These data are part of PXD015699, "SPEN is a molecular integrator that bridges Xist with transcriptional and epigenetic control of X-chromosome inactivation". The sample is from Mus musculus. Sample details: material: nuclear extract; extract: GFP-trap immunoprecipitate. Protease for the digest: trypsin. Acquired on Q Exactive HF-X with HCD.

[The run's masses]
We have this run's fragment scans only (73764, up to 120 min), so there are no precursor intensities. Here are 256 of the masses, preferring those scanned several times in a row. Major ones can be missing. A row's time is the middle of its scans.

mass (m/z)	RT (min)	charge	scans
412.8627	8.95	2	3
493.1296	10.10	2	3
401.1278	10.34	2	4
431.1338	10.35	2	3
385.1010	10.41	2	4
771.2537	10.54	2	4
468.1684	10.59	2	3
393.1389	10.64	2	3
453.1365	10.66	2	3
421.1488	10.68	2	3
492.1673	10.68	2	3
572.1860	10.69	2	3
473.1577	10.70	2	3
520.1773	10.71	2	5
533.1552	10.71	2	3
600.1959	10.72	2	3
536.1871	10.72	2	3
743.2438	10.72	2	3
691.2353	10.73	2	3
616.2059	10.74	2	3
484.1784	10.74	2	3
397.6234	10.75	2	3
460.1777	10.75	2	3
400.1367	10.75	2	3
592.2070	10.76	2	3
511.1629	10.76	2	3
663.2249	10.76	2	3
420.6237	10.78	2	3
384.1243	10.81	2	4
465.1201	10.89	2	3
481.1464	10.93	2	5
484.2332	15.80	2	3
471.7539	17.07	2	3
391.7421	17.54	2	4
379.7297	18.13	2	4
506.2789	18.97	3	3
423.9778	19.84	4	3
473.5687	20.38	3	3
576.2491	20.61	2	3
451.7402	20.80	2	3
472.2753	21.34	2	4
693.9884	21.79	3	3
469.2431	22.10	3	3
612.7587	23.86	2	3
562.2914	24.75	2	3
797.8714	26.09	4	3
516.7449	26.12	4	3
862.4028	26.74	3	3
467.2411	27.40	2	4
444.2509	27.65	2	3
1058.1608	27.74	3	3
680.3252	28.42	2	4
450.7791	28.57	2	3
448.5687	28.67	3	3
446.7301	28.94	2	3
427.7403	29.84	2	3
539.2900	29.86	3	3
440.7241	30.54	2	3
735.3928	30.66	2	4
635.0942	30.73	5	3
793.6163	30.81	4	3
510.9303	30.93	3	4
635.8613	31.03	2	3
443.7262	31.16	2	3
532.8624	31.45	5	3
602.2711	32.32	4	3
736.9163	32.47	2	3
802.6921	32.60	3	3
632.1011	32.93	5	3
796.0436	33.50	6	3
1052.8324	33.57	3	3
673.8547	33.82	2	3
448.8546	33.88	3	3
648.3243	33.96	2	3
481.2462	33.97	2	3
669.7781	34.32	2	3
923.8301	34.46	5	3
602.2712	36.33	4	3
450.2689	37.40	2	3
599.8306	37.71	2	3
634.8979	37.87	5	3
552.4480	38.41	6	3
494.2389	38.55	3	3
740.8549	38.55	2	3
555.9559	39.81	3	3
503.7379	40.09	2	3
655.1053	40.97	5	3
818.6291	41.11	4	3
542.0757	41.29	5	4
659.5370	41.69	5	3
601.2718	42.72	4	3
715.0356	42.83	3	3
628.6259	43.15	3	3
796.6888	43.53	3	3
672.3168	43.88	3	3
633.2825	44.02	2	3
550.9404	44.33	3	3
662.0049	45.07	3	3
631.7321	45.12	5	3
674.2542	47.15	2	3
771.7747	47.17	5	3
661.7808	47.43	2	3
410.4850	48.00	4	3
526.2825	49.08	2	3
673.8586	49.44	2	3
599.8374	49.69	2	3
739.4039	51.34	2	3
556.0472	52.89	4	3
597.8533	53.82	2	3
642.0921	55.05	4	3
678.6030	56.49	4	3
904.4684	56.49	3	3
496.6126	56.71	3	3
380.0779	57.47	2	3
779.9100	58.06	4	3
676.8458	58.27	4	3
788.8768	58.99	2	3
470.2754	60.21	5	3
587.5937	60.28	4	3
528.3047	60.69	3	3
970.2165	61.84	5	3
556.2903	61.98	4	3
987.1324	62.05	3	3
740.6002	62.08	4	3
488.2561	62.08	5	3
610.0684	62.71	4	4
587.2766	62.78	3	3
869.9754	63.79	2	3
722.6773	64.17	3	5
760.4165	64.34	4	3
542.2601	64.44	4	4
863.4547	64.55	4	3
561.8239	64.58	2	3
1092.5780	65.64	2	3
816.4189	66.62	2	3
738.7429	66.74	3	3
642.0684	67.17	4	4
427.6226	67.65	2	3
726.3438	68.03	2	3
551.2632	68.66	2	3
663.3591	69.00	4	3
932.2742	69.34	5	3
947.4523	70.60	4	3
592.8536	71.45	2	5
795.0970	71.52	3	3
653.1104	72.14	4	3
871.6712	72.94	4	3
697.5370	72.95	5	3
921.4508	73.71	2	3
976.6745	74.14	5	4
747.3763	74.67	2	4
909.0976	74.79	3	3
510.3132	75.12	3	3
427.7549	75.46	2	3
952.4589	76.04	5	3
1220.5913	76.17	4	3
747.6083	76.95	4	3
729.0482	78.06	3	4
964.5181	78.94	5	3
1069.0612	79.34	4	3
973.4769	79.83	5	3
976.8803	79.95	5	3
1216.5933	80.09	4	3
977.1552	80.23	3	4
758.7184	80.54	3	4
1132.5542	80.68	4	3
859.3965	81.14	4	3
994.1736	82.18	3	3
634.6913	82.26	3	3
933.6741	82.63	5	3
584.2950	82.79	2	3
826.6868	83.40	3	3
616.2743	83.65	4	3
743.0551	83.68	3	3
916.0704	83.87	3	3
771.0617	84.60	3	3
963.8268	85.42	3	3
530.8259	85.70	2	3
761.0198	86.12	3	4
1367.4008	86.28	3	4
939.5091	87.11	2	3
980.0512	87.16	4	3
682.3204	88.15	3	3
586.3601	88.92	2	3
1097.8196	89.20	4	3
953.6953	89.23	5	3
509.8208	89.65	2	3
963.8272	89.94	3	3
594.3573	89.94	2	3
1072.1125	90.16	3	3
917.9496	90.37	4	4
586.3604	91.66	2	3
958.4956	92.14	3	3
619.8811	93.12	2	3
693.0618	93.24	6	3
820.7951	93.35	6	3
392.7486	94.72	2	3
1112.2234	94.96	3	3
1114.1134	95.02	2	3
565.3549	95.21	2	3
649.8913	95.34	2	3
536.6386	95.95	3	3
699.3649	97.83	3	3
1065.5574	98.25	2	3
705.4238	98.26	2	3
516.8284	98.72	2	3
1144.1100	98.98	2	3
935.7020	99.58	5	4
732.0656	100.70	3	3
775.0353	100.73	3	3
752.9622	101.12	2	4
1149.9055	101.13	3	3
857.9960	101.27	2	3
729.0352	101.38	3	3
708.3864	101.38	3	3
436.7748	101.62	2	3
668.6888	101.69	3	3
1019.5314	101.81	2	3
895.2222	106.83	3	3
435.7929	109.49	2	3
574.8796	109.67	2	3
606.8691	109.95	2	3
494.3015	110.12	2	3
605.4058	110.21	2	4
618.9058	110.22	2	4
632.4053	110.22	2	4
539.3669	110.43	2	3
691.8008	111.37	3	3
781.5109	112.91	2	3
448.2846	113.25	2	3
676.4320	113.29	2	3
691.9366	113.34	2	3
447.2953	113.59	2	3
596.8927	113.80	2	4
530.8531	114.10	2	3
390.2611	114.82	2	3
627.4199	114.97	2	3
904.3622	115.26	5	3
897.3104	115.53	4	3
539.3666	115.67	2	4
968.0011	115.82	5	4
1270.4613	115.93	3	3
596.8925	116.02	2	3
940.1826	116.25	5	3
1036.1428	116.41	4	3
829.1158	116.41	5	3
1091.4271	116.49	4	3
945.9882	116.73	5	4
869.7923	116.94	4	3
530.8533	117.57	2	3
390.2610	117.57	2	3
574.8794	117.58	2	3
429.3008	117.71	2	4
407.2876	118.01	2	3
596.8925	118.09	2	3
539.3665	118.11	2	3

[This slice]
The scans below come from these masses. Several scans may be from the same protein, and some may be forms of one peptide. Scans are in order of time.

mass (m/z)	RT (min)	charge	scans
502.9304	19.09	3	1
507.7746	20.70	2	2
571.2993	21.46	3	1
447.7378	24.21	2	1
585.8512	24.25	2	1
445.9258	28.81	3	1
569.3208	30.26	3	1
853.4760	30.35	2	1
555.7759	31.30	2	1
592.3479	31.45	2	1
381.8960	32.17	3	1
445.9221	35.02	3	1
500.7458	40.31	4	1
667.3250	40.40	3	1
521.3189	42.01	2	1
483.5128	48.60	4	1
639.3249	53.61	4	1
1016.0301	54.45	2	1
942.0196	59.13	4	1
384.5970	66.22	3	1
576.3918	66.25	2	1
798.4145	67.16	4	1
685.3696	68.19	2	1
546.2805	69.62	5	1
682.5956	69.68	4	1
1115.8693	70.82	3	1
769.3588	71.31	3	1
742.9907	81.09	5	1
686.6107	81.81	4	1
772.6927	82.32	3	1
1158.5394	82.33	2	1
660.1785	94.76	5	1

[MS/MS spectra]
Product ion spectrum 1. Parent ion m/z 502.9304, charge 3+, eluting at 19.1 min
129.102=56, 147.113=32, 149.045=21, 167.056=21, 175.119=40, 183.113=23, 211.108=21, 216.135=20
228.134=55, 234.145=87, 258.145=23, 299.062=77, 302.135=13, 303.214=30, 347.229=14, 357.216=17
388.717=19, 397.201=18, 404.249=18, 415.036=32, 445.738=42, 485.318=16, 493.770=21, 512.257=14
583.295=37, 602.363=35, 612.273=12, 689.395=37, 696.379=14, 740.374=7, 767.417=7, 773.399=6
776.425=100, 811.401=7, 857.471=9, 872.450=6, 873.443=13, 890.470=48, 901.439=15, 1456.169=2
Peptide call: AGRPDDKAIAAEHR
Reliability: 0.90
Source protein: Chromodomain-helicase-DNA-binding protein 8 (Chd8, Q09XV5)
Peaks accounted for:
175.119 → y1
397.201 → b8-H2O++
512.257 → y4
583.295 → y5
612.273 → b6
696.379 → y6
740.374 → b7
767.417 → y7
811.401 → b8

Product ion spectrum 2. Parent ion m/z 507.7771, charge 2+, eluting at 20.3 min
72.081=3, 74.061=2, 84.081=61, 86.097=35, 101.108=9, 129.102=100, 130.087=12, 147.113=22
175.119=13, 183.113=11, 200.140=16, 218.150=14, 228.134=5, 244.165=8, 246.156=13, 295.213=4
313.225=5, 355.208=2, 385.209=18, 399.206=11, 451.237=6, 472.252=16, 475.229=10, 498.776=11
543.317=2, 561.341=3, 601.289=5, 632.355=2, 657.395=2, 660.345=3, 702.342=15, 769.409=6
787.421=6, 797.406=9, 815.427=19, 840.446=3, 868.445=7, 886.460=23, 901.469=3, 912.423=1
Peptide call: LNFREHAK
Reliability: 0.99
Source protein: Microtubule-associated protein 2 (Map2, P20357)
Peaks accounted for:
84.081 → immonium K-NH3
86.097 → immonium L/I
101.108 → immonium K
129.102 → y1-H2O
130.087 → y1-NH3
147.113 → y1
200.140 → a2
218.150 → y2
228.134 → b2
355.208 → y3
385.209 → y6-H2O++
399.206 → b6++
451.237 → y7++
498.776 → precursor-H2O++
632.355 → a5
660.345 → b5
769.409 → y6-H2O
787.421 → y6
797.406 → b6
840.446 → a7
868.445 → b7
901.469 → y7

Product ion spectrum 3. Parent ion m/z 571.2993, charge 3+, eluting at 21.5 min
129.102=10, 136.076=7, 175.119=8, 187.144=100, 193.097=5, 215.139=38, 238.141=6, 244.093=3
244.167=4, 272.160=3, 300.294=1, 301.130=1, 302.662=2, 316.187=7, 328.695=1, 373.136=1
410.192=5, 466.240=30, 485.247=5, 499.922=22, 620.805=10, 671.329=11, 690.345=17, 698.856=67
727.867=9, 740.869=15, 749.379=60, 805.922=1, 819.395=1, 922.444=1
Peptide call: TITPQNAPREESRGR
Reliability: 0.99
Source protein: Bcl-2-associated transcription factor 1 (Bclaf1, Q8K019)
Peaks accounted for:
175.119 → y1
187.144 → a2
215.139 → b2
238.141 → y4++
302.662 → y5++
316.187 → b3
466.240 → y12+++
485.247 → y8-NH3++
499.922 → y13+++
690.345 → y12-NH3++
698.856 → y12++
749.379 → y13++
805.922 → y14++

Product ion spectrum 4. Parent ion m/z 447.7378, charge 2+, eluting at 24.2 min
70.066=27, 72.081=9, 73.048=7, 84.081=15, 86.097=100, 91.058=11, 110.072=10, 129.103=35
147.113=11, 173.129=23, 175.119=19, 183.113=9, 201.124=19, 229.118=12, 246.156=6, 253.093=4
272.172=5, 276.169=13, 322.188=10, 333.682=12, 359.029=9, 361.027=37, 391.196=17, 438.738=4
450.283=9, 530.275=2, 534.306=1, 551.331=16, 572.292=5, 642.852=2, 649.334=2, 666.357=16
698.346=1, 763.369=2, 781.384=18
Peptide call: LDDTKFR
Reliability: 0.99
Source protein: Serine/arginine-rich splicing factor 9 (Srsf9, Q9D0B0)
Peaks accounted for:
84.081 → immonium K-NH3
86.097 → immonium L/I
175.119 → y1
201.124 → a2
229.118 → b2
276.169 → y4++
322.188 → y2
333.682 → y5++
391.196 → y6++
438.738 → precursor-H2O++
450.283 → y3
534.306 → y4-NH3
551.331 → y4
649.334 → y5-NH3
666.357 → y5
763.369 → y6-H2O
781.384 → y6

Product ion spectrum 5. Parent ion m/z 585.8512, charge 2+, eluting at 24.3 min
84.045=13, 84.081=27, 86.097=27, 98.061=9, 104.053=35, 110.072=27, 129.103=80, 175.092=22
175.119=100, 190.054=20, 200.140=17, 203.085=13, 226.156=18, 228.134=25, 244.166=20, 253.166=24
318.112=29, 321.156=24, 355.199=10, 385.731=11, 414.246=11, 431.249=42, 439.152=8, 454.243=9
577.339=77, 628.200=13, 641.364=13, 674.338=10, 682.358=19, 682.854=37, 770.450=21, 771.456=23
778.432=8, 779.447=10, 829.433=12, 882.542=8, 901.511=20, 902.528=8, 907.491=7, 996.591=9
Peptide call: IREIELKNR
Reliability: 0.95
Source protein: Serine/arginine-rich splicing factor 9 (Srsf9, Q9D0B0)
Peaks accounted for:
84.045 → immonium E-H2O
84.081 → immonium K-NH3
86.097 → immonium L/I
175.119 → y1
253.166 → b2-NH3
577.339 → precursor-NH3++
641.364 → b5
882.542 → b7
901.511 → y7
996.591 → b8

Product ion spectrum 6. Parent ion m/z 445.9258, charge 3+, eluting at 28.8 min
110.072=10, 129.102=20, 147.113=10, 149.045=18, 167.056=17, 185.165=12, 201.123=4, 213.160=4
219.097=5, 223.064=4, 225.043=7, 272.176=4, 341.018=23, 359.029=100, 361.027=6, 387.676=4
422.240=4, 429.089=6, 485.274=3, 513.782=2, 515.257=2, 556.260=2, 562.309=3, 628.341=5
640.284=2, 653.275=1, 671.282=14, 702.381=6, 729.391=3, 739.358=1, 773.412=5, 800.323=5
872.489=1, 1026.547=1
Peptide call: VLPGPVAPENSKK
Reliability: 0.90
Source protein: Chromodomain-helicase-DNA-binding protein 8 (Chd8, Q09XV5)
Peaks accounted for:
129.102 → y1-H2O
147.113 → y1
185.165 → a2
213.160 → b2
485.274 → y9++
513.782 → y10++
562.309 → y11++
702.381 → y6
773.412 → y7
872.489 → y8
1026.547 → y10

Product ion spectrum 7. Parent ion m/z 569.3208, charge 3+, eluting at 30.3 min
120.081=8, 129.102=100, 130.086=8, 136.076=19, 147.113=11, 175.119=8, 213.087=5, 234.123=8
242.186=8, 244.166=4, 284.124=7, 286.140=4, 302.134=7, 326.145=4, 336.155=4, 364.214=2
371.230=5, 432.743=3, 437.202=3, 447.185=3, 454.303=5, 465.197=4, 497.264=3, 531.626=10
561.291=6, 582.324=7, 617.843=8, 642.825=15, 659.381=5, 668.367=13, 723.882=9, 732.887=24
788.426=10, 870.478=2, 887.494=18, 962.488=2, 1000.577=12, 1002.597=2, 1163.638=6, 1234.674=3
Peptide call: LKETAYIVERPSTAK
Reliability: 0.99
Source protein: Bcl-2-associated transcription factor 1 (Bclaf1, Q8K019)
Peaks accounted for:
129.102 → y1-H2O
130.086 → y1-NH3
136.076 → immonium Y
147.113 → y1
242.186 → b2
284.124 → int. ETA-H2O
286.140 → int. PST
302.134 → int. ETA
336.155 → int. TAY
371.230 → b3
465.197 → int. ETAY
531.626 → y14+++
582.324 → y10++
617.843 → y11++
659.381 → y6
668.367 → y12++
723.882 → y13-H2O++
732.887 → y13++
788.426 → y7
887.494 → y8
1000.577 → y9
1163.638 → y10
1234.674 → y11

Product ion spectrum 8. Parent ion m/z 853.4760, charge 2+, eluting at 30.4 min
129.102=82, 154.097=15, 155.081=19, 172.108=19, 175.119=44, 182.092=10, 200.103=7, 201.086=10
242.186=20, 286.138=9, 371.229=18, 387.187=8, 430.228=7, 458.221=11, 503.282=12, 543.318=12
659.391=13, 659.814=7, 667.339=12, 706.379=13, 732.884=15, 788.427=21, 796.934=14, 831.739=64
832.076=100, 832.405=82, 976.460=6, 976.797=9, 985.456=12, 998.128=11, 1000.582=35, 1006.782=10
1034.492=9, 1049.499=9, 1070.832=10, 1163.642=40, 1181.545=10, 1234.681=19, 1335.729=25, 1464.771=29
Same neutral mass as scan 7, at another charge and at about the same time. Recurring here: that scan's b2, b3, y6, y7, y9, y10, y11 and y13++.
Peptide call: LKETAYIVERPSTAK
Reliability: 0.99
Source protein: Bcl-2-associated transcription factor 1 (Bclaf1, Q8K019)
Peaks accounted for:
129.102 → y1-H2O
242.186 → b2
286.138 → int. PST
371.229 → b3
430.228 → int. KETA
503.282 → y5
543.318 → b5
659.391 → y6
706.379 → b6
732.884 → y13++
788.427 → y7
796.934 → y14++
1000.582 → y9
1163.642 → y10
1234.681 → y11
1335.729 → y12
1464.771 → y13

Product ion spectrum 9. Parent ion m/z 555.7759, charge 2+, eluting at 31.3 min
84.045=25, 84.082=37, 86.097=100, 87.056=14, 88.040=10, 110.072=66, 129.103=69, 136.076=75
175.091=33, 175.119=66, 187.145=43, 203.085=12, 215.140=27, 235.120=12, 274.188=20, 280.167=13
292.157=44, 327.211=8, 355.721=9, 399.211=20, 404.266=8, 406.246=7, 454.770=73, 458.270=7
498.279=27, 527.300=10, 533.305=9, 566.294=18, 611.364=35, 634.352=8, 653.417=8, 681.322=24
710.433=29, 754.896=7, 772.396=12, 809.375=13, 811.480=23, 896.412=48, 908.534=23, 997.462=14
Peptide call: LTSQDYEVR
Reliability: 0.99
Source protein: Chromodomain-helicase-DNA-binding protein 8 (Chd8, Q09XV5)
Peaks accounted for:
84.045 → immonium E-H2O
86.097 → immonium L/I
88.040 → immonium D
136.076 → immonium Y
175.119 → y1
187.145 → a2
215.140 → b2
274.188 → y2
566.294 → y4
681.322 → y5
809.375 → y6
896.412 → y7
997.462 → y8
Likely co-fragmented peptide: MAPTVLVHSR, charge 2, m/z 555.81; its peaks: b2 203.085, y3 399.211, y4 498.279, y5 611.364, y6 710.433, y7 811.480, y8 908.534

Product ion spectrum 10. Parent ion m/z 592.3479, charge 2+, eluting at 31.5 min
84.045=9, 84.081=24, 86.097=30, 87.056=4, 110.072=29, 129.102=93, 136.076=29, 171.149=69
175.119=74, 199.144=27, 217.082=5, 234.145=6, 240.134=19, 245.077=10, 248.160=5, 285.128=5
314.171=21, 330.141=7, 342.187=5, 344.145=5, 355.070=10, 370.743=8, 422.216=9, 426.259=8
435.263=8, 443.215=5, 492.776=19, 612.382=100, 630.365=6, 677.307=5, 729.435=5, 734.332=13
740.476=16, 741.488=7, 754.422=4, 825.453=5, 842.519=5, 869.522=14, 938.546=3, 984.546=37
Peptide call: ANRIVAEAIAR
Reliability: 0.95
Source protein: Chromodomain-helicase-DNA-binding protein 8 (Chd8, Q09XV5)
Peaks accounted for:
84.045 → immonium E-H2O
86.097 → immonium L/I
87.056 → immonium N
175.119 → y1
342.187 → b3
630.365 → y6
729.435 → y7
754.422 → b7
825.453 → b8
842.519 → y8
938.546 → b9
Likely co-fragmented peptide: VVDEKPLNIR, charge 2, m/z 591.85; its peaks: b2 199.144, b3 314.171, b4 443.215, y5 612.382, y6 740.476, y7 869.522, y8 984.546

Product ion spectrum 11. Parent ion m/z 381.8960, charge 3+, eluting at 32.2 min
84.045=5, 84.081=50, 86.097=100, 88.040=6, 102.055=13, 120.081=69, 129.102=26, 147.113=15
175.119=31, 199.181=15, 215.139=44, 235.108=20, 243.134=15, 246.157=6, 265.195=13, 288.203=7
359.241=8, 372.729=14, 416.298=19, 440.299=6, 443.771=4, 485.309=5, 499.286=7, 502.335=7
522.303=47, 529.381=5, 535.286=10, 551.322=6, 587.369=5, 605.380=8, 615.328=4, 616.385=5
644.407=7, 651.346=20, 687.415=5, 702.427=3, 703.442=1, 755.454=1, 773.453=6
Peptide call: KEIEDLLRK
Reliability: 0.99
Source protein: Chromodomain-helicase-DNA-binding protein 8 (Chd8, Q09XV5) (or a close relative)
Peaks accounted for:
84.045 → immonium E-H2O
84.081 → immonium K-NH3
86.097 → immonium L/I
88.040 → immonium D
102.055 → immonium E
129.102 → y1-H2O
147.113 → y1
265.195 → y4++
416.298 → y3
443.771 → y7++
499.286 → b8++
529.381 → y4
644.407 → y5
773.453 → y6

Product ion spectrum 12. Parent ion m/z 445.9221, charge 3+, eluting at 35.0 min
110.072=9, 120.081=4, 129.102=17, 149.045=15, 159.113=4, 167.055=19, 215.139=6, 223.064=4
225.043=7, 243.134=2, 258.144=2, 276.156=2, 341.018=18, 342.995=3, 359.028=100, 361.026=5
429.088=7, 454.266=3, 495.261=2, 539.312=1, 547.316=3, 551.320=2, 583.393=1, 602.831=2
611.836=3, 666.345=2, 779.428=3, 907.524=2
Peptide call: IESVKLDFKEK
Reliability: 0.99
Source protein: Microtubule-associated protein 2 (Map2, P20357)
Peaks accounted for:
120.081 → immonium F
129.102 → y1-H2O
215.139 → a2
243.134 → b2
258.144 → y2-H2O
276.156 → y2
454.266 → y7++
547.316 → y9++
551.320 → y4
602.831 → y10-H2O++
611.836 → y10++
666.345 → y5
779.428 → y6
907.524 → y7

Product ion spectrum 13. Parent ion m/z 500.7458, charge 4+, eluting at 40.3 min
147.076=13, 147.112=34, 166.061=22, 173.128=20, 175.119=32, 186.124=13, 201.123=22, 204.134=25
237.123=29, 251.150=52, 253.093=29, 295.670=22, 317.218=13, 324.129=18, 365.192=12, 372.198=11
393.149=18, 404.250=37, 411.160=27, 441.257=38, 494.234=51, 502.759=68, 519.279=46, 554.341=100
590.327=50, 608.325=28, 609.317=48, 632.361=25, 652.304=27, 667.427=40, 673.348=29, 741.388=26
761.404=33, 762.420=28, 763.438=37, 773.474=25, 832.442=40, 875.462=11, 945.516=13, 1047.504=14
Peptide call: DHASIQMNVAEVDRTTGR
Reliability: 0.90
Source protein: Small ribosomal subunit protein eS21 (Rps21, Q9CQR2)
Peaks accounted for:
175.119 → y1
253.093 → b2
295.670 → y5++
324.129 → b3
393.149 → b4-H2O
411.160 → b4
502.759 → y9++
590.327 → y5
609.317 → y11++
652.304 → b6
Likely co-fragmented peptide: LHNELQSGTLSLGK, charge 3, m/z 499.61; its peaks: y1 147.112, y2 204.134, b2 251.150, y3 317.218, b3 365.192, y4 404.250, b4 494.234

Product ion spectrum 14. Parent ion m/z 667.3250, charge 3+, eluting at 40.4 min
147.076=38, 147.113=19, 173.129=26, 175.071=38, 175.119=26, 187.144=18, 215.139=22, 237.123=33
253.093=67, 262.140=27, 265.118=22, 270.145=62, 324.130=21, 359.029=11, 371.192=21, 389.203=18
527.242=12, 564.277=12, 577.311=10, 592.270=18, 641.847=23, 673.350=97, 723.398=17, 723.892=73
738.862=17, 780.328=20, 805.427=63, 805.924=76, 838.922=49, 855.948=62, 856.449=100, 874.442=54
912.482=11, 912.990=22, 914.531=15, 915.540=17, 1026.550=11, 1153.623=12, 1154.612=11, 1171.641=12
Same neutral mass as scan 13, at another charge and at about the same time. The peaks in common include that scan's b2, b3 and y1.
Peptide call: DHASIQMNVAEVDRTTGR
Reliability: 0.60
Source protein: Small ribosomal subunit protein eS21 (Rps21, Q9CQR2), if the peptide is right
Peaks accounted for:
175.119 → y1
253.093 → b2
324.130 → b3
738.862 → y13++
838.922 → y15++
874.442 → y16++

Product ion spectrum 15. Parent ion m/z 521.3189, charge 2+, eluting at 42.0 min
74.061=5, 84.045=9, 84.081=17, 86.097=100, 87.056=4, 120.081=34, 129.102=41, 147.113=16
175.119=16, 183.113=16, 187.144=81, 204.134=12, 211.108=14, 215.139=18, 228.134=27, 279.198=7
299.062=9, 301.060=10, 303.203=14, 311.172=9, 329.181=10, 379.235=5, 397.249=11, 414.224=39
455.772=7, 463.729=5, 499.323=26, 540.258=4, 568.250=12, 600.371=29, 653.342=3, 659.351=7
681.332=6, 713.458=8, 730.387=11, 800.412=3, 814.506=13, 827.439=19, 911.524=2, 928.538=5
Peptide call: LNTITPVVGK
Reliability: 0.99
Source protein: Chromodomain-helicase-DNA-binding protein 8 (Chd8, Q09XV5)
Peaks accounted for:
74.061 → immonium T
84.081 → immonium K-NH3
86.097 → immonium L/I
87.056 → immonium N
129.102 → y1-H2O
147.113 → y1
187.144 → int. TI-CO
204.134 → y2
211.108 → b2-NH3
215.139 → int. TI
228.134 → b2
303.203 → y3
311.172 → b3-H2O
329.181 → b3
455.772 → y9-H2O++
499.323 → y5
600.371 → y6
713.458 → y7
814.506 → y8
911.524 → y9-NH3
928.538 → y9

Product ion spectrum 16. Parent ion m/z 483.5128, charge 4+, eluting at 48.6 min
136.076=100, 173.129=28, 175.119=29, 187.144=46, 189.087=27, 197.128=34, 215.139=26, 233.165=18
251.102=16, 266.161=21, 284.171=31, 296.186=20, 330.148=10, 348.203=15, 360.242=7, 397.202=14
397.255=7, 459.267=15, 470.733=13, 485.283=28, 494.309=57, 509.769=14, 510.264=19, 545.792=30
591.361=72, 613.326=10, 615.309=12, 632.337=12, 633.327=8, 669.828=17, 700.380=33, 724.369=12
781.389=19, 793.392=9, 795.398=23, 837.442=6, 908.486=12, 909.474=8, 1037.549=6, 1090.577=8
Peptide call: SEKLKELFDYSPPLHK
Reliability: 0.90
Source protein: Bcl-2-associated transcription factor 1 (Bclaf1, Q8K019)
Peaks accounted for:
136.076 → immonium Y
189.087 → a2
266.161 → y2-H2O
284.171 → y2
296.186 → y5++
348.203 → int. PLH
397.255 → y3
494.309 → y4
545.792 → b9++
591.361 → y5
1090.577 → b9

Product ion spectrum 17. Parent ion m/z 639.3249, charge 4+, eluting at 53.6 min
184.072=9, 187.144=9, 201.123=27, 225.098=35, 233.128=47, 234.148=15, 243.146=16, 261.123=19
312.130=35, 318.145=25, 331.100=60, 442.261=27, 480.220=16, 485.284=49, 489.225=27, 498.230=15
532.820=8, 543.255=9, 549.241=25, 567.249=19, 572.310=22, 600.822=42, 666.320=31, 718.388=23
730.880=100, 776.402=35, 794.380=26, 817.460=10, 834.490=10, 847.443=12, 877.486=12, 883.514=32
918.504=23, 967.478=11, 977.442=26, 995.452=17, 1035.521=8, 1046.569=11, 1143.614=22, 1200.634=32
Peptide call: SHSPASVQNSVPYGPGATVSHFLSK
Reliability: 0.99
Source protein: Zinc finger protein 518B (Znf518b, B2RRE4)
Peaks accounted for:
201.123 → int. TV
225.098 → b2
233.128 → int. PY-CO
234.148 → y2
261.123 → int. PY
312.130 → b3
318.145 → int. PYG
480.220 → b5
489.225 → b10-H2O++
498.230 → b10++
543.255 → int. PYGPGA
549.241 → b6-H2O
567.249 → b6
572.310 → y11++
600.822 → y12++
666.320 → b7
718.388 → y6
730.880 → y14++
794.380 → b8
817.460 → y7
918.504 → y8
977.442 → b10-H2O
995.452 → b10
1046.569 → y10
1143.614 → y11
1200.634 → y12

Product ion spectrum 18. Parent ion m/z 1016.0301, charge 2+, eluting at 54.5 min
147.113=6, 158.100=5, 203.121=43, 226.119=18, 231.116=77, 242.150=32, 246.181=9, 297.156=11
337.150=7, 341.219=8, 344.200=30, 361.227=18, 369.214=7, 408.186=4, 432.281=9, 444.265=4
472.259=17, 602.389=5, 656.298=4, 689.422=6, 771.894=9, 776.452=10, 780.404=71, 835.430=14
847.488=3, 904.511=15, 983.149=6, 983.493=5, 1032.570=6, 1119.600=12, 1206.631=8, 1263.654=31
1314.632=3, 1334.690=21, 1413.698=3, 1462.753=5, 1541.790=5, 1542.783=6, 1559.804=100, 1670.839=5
Peptide call: MVLQPQAGSSQGASSGLSVVK
Reliability: 0.99
Source protein: Chromodomain-helicase-DNA-binding protein 8 (Chd8, Q09XV5)
Peaks accounted for:
147.113 → y1
203.121 → a2
226.119 → int. QP
231.116 → b2
242.150 → int. LQ
246.181 → y2
297.156 → int. PQA
341.219 → int. VLQ
344.200 → b3
432.281 → y4
444.265 → a4
472.259 → b4
602.389 → y6
689.422 → y7
771.894 → y17-NH3++
776.452 → y8
780.404 → y17++
835.430 → y18-H2O++
847.488 → y9
904.511 → y10
1032.570 → y11
1119.600 → y12
1206.631 → y13
1263.654 → y14
1334.690 → y15
1462.753 → y16
1541.790 → y17-H2O
1542.783 → y17-NH3
1559.804 → y17
1670.839 → y18-NH3

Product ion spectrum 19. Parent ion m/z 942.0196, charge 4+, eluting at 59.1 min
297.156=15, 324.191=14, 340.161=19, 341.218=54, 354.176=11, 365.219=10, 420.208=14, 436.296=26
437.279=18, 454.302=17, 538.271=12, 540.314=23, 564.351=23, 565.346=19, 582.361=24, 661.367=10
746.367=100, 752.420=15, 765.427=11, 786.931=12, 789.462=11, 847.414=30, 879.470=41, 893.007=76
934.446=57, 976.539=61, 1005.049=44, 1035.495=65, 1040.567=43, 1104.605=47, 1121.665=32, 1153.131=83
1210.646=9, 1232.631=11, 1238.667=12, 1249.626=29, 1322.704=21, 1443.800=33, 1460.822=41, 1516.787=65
Peptide call: QLVLQPVKGSAPAGNPGAAGPPLKPAVTLTSTPTQGESK
Reliability: 0.90
Source protein: Chromodomain-helicase-DNA-binding protein 8 (Chd8, Q09XV5)
Peaks accounted for:
297.156 → int. APAG
324.191 → b3-NH3
340.161 → int. PAGN
341.218 → b3
354.176 → int. PGAAG
365.219 → int. GPPL
420.208 → y4
436.296 → b4-H2O
437.279 → b4-NH3
454.302 → b4
540.314 → int. PVKGSA
564.351 → b5-H2O
582.361 → b5
746.367 → y7
847.414 → y8
934.446 → y9
976.539 → y19++
1005.049 → y20++
1035.495 → y10
1040.567 → y21++
1104.605 → y23++
1121.665 → b11
1153.131 → y24++
1238.667 → y26++
1249.626 → y12
1322.704 → y28++
1443.800 → b15-NH3
1460.822 → b15
1516.787 → y15

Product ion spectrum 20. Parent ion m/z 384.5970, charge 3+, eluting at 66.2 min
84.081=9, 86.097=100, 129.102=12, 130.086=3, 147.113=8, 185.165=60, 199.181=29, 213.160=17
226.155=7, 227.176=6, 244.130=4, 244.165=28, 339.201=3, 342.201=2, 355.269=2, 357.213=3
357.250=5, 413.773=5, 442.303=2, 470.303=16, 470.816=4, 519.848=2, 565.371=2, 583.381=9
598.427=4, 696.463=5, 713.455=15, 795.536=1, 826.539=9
Peptide call: LVLIDKLLPK
Reliability: 0.99
Source protein: Chromodomain-helicase-DNA-binding protein 8 (Chd8, Q09XV5) (or a close relative)
Peaks accounted for:
84.081 → immonium K-NH3
86.097 → immonium L/I
129.102 → y1-H2O
130.086 → y1-NH3
147.113 → y1
185.165 → a2
199.181 → int. LI-CO
213.160 → b2
226.155 → y2-H2O
227.176 → int. LI
244.130 → int. DK
244.165 → y2
342.201 → int. LID
355.269 → int. KLL
357.213 → int. IDK
357.250 → y3
413.773 → y7++
519.848 → y9++
598.427 → y5
713.455 → y6
795.536 → b7
826.539 → y7

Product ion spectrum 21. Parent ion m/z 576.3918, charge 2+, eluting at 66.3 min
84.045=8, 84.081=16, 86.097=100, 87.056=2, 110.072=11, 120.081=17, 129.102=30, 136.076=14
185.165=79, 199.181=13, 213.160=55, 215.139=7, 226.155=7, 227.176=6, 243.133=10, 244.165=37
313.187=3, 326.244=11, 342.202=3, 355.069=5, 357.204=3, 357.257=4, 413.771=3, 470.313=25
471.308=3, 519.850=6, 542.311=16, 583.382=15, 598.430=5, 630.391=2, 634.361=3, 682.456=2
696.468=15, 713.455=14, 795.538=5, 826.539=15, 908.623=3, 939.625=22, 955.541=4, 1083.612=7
The same neutral mass as scan 20, in a different charge state and at about the same time. The peaks in common include that scan's b2, b7, y2, y5, y6, y7, y7++ and y9++.
Peptide call: LVLIDKLLPK
Reliability: 0.99
Source protein: Chromodomain-helicase-DNA-binding protein 8 (Chd8, Q09XV5) (or a close relative)
Peaks accounted for:
84.081 → immonium K-NH3
86.097 → immonium L/I
129.102 → y1-H2O
185.165 → a2
199.181 → int. LI-CO
213.160 → b2
226.155 → y2-H2O
227.176 → int. LI
244.165 → y2
326.244 → b3
342.202 → int. LID
413.771 → y7++
470.313 → y8++
519.850 → y9++
598.430 → y5
682.456 → b6
713.455 → y6
795.538 → b7
826.539 → y7
908.623 → b8
939.625 → y8

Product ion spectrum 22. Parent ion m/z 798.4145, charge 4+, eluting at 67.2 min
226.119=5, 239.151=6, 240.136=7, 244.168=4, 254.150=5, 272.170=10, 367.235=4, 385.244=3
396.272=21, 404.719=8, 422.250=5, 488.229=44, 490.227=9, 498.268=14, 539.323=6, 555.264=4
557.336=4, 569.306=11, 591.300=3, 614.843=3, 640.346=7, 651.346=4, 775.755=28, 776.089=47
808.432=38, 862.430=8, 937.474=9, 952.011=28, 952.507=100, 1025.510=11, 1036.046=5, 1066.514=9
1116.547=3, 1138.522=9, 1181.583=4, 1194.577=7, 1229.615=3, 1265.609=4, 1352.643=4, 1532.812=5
Peptide call: AVTIATPATAAPAAVSAATTTSAQEEPAAAPEPR
Reliability: 0.90
Source protein: Serine/arginine repetitive matrix protein 1 (Srrm1, Q52KI8)
Peaks accounted for:
240.136 → int. AAP
244.168 → a3
254.150 → b3-H2O
272.170 → y2
367.235 → b4-H2O
385.244 → b4
404.719 → y8++
498.268 → y4
539.323 → b6-H2O
557.336 → b6
569.306 → y5
640.346 → y6
808.432 → y8
937.474 → y9
1066.514 → y10
1194.577 → y11
1265.609 → y12
1352.643 → y13

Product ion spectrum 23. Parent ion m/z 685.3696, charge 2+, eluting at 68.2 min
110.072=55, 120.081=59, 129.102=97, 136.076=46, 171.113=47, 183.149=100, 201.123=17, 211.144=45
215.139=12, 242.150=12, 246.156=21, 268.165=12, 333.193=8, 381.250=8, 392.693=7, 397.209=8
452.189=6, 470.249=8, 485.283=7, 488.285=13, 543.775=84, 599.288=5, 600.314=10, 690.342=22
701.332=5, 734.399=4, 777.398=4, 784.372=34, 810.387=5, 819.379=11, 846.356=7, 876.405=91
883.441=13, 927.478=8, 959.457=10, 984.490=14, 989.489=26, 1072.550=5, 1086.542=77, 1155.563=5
Peptide call: GLLPIGESDLEAR
Reliability: 0.99
Source protein: Zinc finger protein 518B (Znf518b, B2RRE4)
Peaks accounted for:
171.113 → b2
246.156 → y2
268.165 → int. PIG
381.250 → b4
397.209 → int. PIGE
488.285 → y4
543.775 → y10++
600.314 → y11++
690.342 → y6
819.379 → y7
876.405 → y8
989.489 → y9
1086.542 → y10
Likely co-fragmented peptide: AMDDGVKELLTVGQEHWK, charge 3, m/z 686.01; its peaks: y2 333.193, y3 470.249, y6 784.372, y7 883.441, b9 959.457, y8 984.490

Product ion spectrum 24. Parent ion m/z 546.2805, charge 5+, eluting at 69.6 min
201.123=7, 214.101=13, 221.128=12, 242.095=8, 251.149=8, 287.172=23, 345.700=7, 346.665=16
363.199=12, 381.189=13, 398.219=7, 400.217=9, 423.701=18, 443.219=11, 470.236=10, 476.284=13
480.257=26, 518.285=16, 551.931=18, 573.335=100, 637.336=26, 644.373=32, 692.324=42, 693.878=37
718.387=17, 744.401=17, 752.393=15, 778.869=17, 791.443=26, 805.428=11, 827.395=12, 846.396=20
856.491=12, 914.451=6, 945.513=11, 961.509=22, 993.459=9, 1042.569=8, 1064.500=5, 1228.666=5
Peptide call: SDFRVLVSGLPPSGSWQDLKDHMR
Reliability: 0.90
Source protein: Serine/arginine-rich splicing factor 9 (Srsf9, Q9D0B0)
Peaks accounted for:
400.217 → y6++
443.219 → y3
551.931 → y14+++
718.387 → b6
778.869 → y13++
827.395 → y14++
914.451 → y7
961.509 → b9

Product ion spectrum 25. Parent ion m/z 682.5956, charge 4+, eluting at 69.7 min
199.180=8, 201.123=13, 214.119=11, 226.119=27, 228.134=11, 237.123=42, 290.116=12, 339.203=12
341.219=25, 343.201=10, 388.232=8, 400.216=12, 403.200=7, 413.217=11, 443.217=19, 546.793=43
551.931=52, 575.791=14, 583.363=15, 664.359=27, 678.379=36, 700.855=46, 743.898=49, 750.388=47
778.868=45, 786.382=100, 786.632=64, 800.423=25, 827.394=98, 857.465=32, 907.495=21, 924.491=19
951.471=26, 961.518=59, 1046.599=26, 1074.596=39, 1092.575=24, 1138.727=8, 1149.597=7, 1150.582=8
The same neutral mass as scan 24, in a different charge state and at about the same time. Recurring here: that scan's b9, y3, y6++, y13++, y14++ and y14+++.
Peptide call: SDFRVLVSGLPPSGSWQDLKDHMR
Reliability: 0.90
Source protein: Serine/arginine-rich splicing factor 9 (Srsf9, Q9D0B0)
Peaks accounted for:
400.216 → y6++
443.217 → y3
551.931 → y14+++
778.868 → y13++
800.423 → b7-NH3
827.394 → y14++
961.518 → b9
1046.599 → a10
1074.596 → b10

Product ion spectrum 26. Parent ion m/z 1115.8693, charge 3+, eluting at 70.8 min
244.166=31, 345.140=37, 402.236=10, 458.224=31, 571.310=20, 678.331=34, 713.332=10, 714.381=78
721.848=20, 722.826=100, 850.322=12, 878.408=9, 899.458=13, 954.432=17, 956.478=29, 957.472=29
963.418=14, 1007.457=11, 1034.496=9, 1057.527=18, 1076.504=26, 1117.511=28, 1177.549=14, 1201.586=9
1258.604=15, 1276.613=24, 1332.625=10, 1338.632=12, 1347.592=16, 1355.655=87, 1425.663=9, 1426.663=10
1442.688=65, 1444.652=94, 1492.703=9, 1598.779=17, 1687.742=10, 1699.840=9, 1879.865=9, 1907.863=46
Peptide call: SQEILSQGNPFMGVSATGVSPSNTGGQPSQSAPK
Reliability: 0.99
Source protein: Chromodomain-helicase-DNA-binding protein 8 (Chd8, Q09XV5)
Peaks accounted for:
244.166 → y2
345.140 → b3
402.236 → y4
458.224 → b4
571.310 → b5
678.331 → y14++
713.332 → y15-NH3++
714.381 → y7
721.848 → y15++
899.458 → y9
956.478 → y10
957.472 → b9
1057.527 → y11
1201.586 → b11
1258.604 → y13
1332.625 → b12
1338.632 → y14-NH3
1355.655 → y14
1425.663 → y15-NH3
1426.663 → y15-NH3 13C
1442.688 → y15
1598.779 → y17
1699.840 → y18

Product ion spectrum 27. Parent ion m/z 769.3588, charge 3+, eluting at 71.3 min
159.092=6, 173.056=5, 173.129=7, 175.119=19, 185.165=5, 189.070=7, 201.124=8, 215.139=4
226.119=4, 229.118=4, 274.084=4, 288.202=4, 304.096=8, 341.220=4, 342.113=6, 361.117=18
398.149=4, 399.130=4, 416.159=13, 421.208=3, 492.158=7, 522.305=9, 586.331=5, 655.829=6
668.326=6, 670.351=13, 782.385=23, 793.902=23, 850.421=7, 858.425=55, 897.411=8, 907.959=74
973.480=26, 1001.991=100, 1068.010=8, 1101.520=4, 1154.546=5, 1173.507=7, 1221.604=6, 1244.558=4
Peptide call: DGMGMVEYLRKEDMEYALR
Reliability: 0.99
Source protein: Serine/arginine-rich splicing factor 9 (Srsf9, Q9D0B0)
Peaks accounted for:
173.056 → b2
175.119 → y1
189.070 → int. GM
201.124 → int. VE-CO
229.118 → int. VE
288.202 → y2
304.096 → b3
361.117 → b4
492.158 → b5
522.305 → y4
655.829 → y10++
668.326 → y16+++
782.385 → y6
793.902 → y12++
858.425 → y13++
897.411 → y7
907.959 → y14++
973.480 → y15++
1001.991 → y16++
1154.546 → y9

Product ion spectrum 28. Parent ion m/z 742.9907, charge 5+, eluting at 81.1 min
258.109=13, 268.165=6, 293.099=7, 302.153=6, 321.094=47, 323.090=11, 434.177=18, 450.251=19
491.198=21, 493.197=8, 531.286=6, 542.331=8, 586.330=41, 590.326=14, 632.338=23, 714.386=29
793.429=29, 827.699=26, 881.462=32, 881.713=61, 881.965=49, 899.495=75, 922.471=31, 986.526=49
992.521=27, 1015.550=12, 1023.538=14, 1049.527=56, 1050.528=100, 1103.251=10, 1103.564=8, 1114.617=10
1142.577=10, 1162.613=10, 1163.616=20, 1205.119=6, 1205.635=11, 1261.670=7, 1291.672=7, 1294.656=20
Peptide call: STSESFIQHIVSLVHHVKEQYFKSPAVTLNER
Reliability: 0.90
Source protein: Bcl-2-associated transcription factor 1 (Bclaf1, Q8K019)
Peaks accounted for:
258.109 → b3-H2O
268.165 → int. PAV
450.251 → y8++
531.286 → y4
632.338 → y5
714.386 → y6-NH3
899.495 → y8
986.526 → y9
1015.550 → b18++
1023.538 → y17++
1114.617 → y10
1261.670 → y11

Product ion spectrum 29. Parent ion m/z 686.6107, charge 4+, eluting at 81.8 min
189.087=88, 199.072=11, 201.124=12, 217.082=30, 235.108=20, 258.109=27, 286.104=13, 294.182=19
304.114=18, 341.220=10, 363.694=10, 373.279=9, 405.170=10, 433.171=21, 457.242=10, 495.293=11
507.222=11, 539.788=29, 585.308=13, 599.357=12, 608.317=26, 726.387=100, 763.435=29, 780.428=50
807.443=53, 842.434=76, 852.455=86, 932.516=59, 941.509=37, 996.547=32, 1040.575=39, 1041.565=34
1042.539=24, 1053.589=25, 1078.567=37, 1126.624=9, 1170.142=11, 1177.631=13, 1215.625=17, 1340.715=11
Peptide call: STSESFIQHIVSLVHHVKEQYFK
Reliability: 0.99
Source protein: Bcl-2-associated transcription factor 1 (Bclaf1, Q8K019)
Peaks accounted for:
189.087 → b2
199.072 → int. SE-H2O
201.124 → int. SL
217.082 → int. SE
235.108 → int. SF
258.109 → b3-H2O
286.104 → int. SES-H2O
294.182 → y2
304.114 → int. SES
457.242 → y3
539.788 → y8++
585.308 → y4
608.317 → y9++
780.428 → y19+++
807.443 → y13++
842.434 → y6
852.455 → y21+++
932.516 → y15++
941.509 → y7
996.547 → y16++
1078.567 → y8
1126.624 → y18++
1170.142 → y19++
1215.625 → y9

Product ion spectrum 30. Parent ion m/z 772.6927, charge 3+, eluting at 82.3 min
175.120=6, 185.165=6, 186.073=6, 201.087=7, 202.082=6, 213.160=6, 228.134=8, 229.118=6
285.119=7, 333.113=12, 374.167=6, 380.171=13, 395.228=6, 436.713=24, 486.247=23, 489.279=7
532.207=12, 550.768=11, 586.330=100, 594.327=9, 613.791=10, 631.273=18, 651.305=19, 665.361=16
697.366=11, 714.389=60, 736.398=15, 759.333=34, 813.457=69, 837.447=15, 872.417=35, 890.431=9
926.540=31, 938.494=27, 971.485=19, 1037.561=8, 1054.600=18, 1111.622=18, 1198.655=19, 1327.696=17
Peptide call: SGSAASMAEEEASAVTTAAAQFTK
Reliability: 0.90
Source protein: Chromodomain-helicase-DNA-binding protein 8 (Chd8, Q09XV5)
Peaks accounted for:
285.119 → b4-H2O
374.167 → b5
395.228 → y3
594.327 → y5
665.361 → y6
736.398 → y7
837.447 → y8
938.494 → y9
1037.561 → y10

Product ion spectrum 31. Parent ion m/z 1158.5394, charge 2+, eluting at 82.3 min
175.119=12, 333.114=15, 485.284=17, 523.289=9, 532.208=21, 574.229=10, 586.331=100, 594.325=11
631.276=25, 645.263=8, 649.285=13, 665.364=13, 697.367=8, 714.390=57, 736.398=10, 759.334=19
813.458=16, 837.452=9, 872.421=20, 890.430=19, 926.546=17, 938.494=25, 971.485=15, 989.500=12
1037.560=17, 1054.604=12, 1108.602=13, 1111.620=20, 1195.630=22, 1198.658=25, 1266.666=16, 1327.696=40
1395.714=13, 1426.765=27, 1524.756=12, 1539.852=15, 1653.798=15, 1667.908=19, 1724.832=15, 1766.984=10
The same neutral mass as scan 30, at another charge and at about the same time. Shared peaks include that scan's y5, y6, y7, y8, y9 and y10.
Peptide call: SGSAASMAEEEASAVTTAAAQFTK
Reliability: 0.99
Source protein: Chromodomain-helicase-DNA-binding protein 8 (Chd8, Q09XV5)
Peaks accounted for:
523.289 → y4
574.229 → b7-H2O
594.325 → y5
645.263 → b8-H2O
665.364 → y6
736.398 → y7
837.452 → y8
938.494 → y9
1037.560 → y10
1108.602 → y11
1195.630 → y12
1266.666 → y13
1395.714 → y14
1524.756 → y15
1653.798 → y16
1724.832 → y17

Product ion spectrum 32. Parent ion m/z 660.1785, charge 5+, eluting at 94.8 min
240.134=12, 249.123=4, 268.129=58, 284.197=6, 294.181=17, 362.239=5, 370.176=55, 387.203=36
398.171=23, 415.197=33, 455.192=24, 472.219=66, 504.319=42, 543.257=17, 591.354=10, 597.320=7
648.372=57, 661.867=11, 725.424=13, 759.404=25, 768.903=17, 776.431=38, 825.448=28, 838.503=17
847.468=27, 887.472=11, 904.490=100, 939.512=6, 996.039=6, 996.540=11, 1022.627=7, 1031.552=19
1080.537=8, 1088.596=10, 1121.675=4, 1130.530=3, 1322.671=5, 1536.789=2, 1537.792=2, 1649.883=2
Peptide call: no reliable match

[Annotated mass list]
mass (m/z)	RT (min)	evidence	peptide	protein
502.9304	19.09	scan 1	AGRPDDKAIAAEHR	Chd8
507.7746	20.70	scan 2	LNFREHAK	Map2
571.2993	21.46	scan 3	TITPQNAPREESRGR	Bclaf1
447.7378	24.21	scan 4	LDDTKFR	Srsf9
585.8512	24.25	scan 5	IREIELKNR	Srsf9
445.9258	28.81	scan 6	VLPGPVAPENSKK	Chd8
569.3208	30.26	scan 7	LKETAYIVERPSTAK	Bclaf1
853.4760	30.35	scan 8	LKETAYIVERPSTAK	Bclaf1
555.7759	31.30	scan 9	LTSQDYEVR	Chd8
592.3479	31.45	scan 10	ANRIVAEAIAR	Chd8
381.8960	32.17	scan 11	KEIEDLLRK	Chd8 (or a close relative)
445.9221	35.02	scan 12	IESVKLDFKEK	Map2
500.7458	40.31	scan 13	DHASIQMNVAEVDRTTGR	Rps21
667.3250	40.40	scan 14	DHASIQMNVAEVDRTTGR (uncertain)	Rps21, if the peptide is right
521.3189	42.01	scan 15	LNTITPVVGK	Chd8
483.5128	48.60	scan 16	SEKLKELFDYSPPLHK	Bclaf1
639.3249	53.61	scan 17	SHSPASVQNSVPYGPGATVSHFLSK	Znf518b
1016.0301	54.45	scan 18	MVLQPQAGSSQGASSGLSVVK	Chd8
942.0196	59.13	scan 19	QLVLQPVKGSAPAGNPGAAGPPLKPAVTLTSTPTQGESK	Chd8
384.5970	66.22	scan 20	LVLIDKLLPK	Chd8 (or a close relative)
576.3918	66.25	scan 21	LVLIDKLLPK	Chd8 (or a close relative)
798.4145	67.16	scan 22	AVTIATPATAAPAAVSAATTTSAQEEPAAAPEPR	Srrm1
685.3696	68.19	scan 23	GLLPIGESDLEAR	Znf518b
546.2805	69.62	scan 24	SDFRVLVSGLPPSGSWQDLKDHMR	Srsf9
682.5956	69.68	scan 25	SDFRVLVSGLPPSGSWQDLKDHMR	Srsf9
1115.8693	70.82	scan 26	SQEILSQGNPFMGVSATGVSPSNTGGQPSQSAPK	Chd8
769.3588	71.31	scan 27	DGMGMVEYLRKEDMEYALR	Srsf9
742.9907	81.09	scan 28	STSESFIQHIVSLVHHVKEQYFKSPAVTLNER	Bclaf1
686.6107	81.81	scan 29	STSESFIQHIVSLVHHVKEQYFK	Bclaf1
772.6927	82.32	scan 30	SGSAASMAEEEASAVTTAAAQFTK	Chd8
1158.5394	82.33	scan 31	SGSAASMAEEEASAVTTAAAQFTK	Chd8
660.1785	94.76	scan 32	unknown	-

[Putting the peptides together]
- Scans 1, 6, 9, 10, 11, 15, 18, 19, 20, 21, 26, 30 and 31: 11 peptides of Chromodomain-helicase-DNA-binding protein 8 (Chd8, Q09XV5). These scans cover residues 125-158, 247-285, 402-422, 463-473, 535-544, 1137-1146, 1303-1311, 1662-1675, 2038-2046, 2220-2243 and 2407-2419 of its 2582 residues. 2 of the peptides could also come from a close relative.
- Scans 2 and 12: 2 peptides of Microtubule-associated protein 2 (Map2, P20357). These scans cover residues 1726-1736 and 1763-1770 of its 1828 residues.
- Scans 3, 7, 8, 16, 28 and 29: 5 peptides of Bcl-2-associated transcription factor 1 (Bclaf1, Q8K019). These scans cover residues 303-317, 459-473, 500-515 and 598-629 of its 919 residues.
- Scans 4, 5, 24, 25 and 27: 4 peptides of Serine/arginine-rich splicing factor 9 (Srsf9, Q9D0B0). These scans cover residues 41-49, 110-133, 146-164 and 166-172 of its 222 residues.
- Scans 17 and 23: 2 peptides of Zinc finger protein 518B (Znf518b, B2RRE4). These scans cover residues 480-504 and 540-552 of its 1077 residues.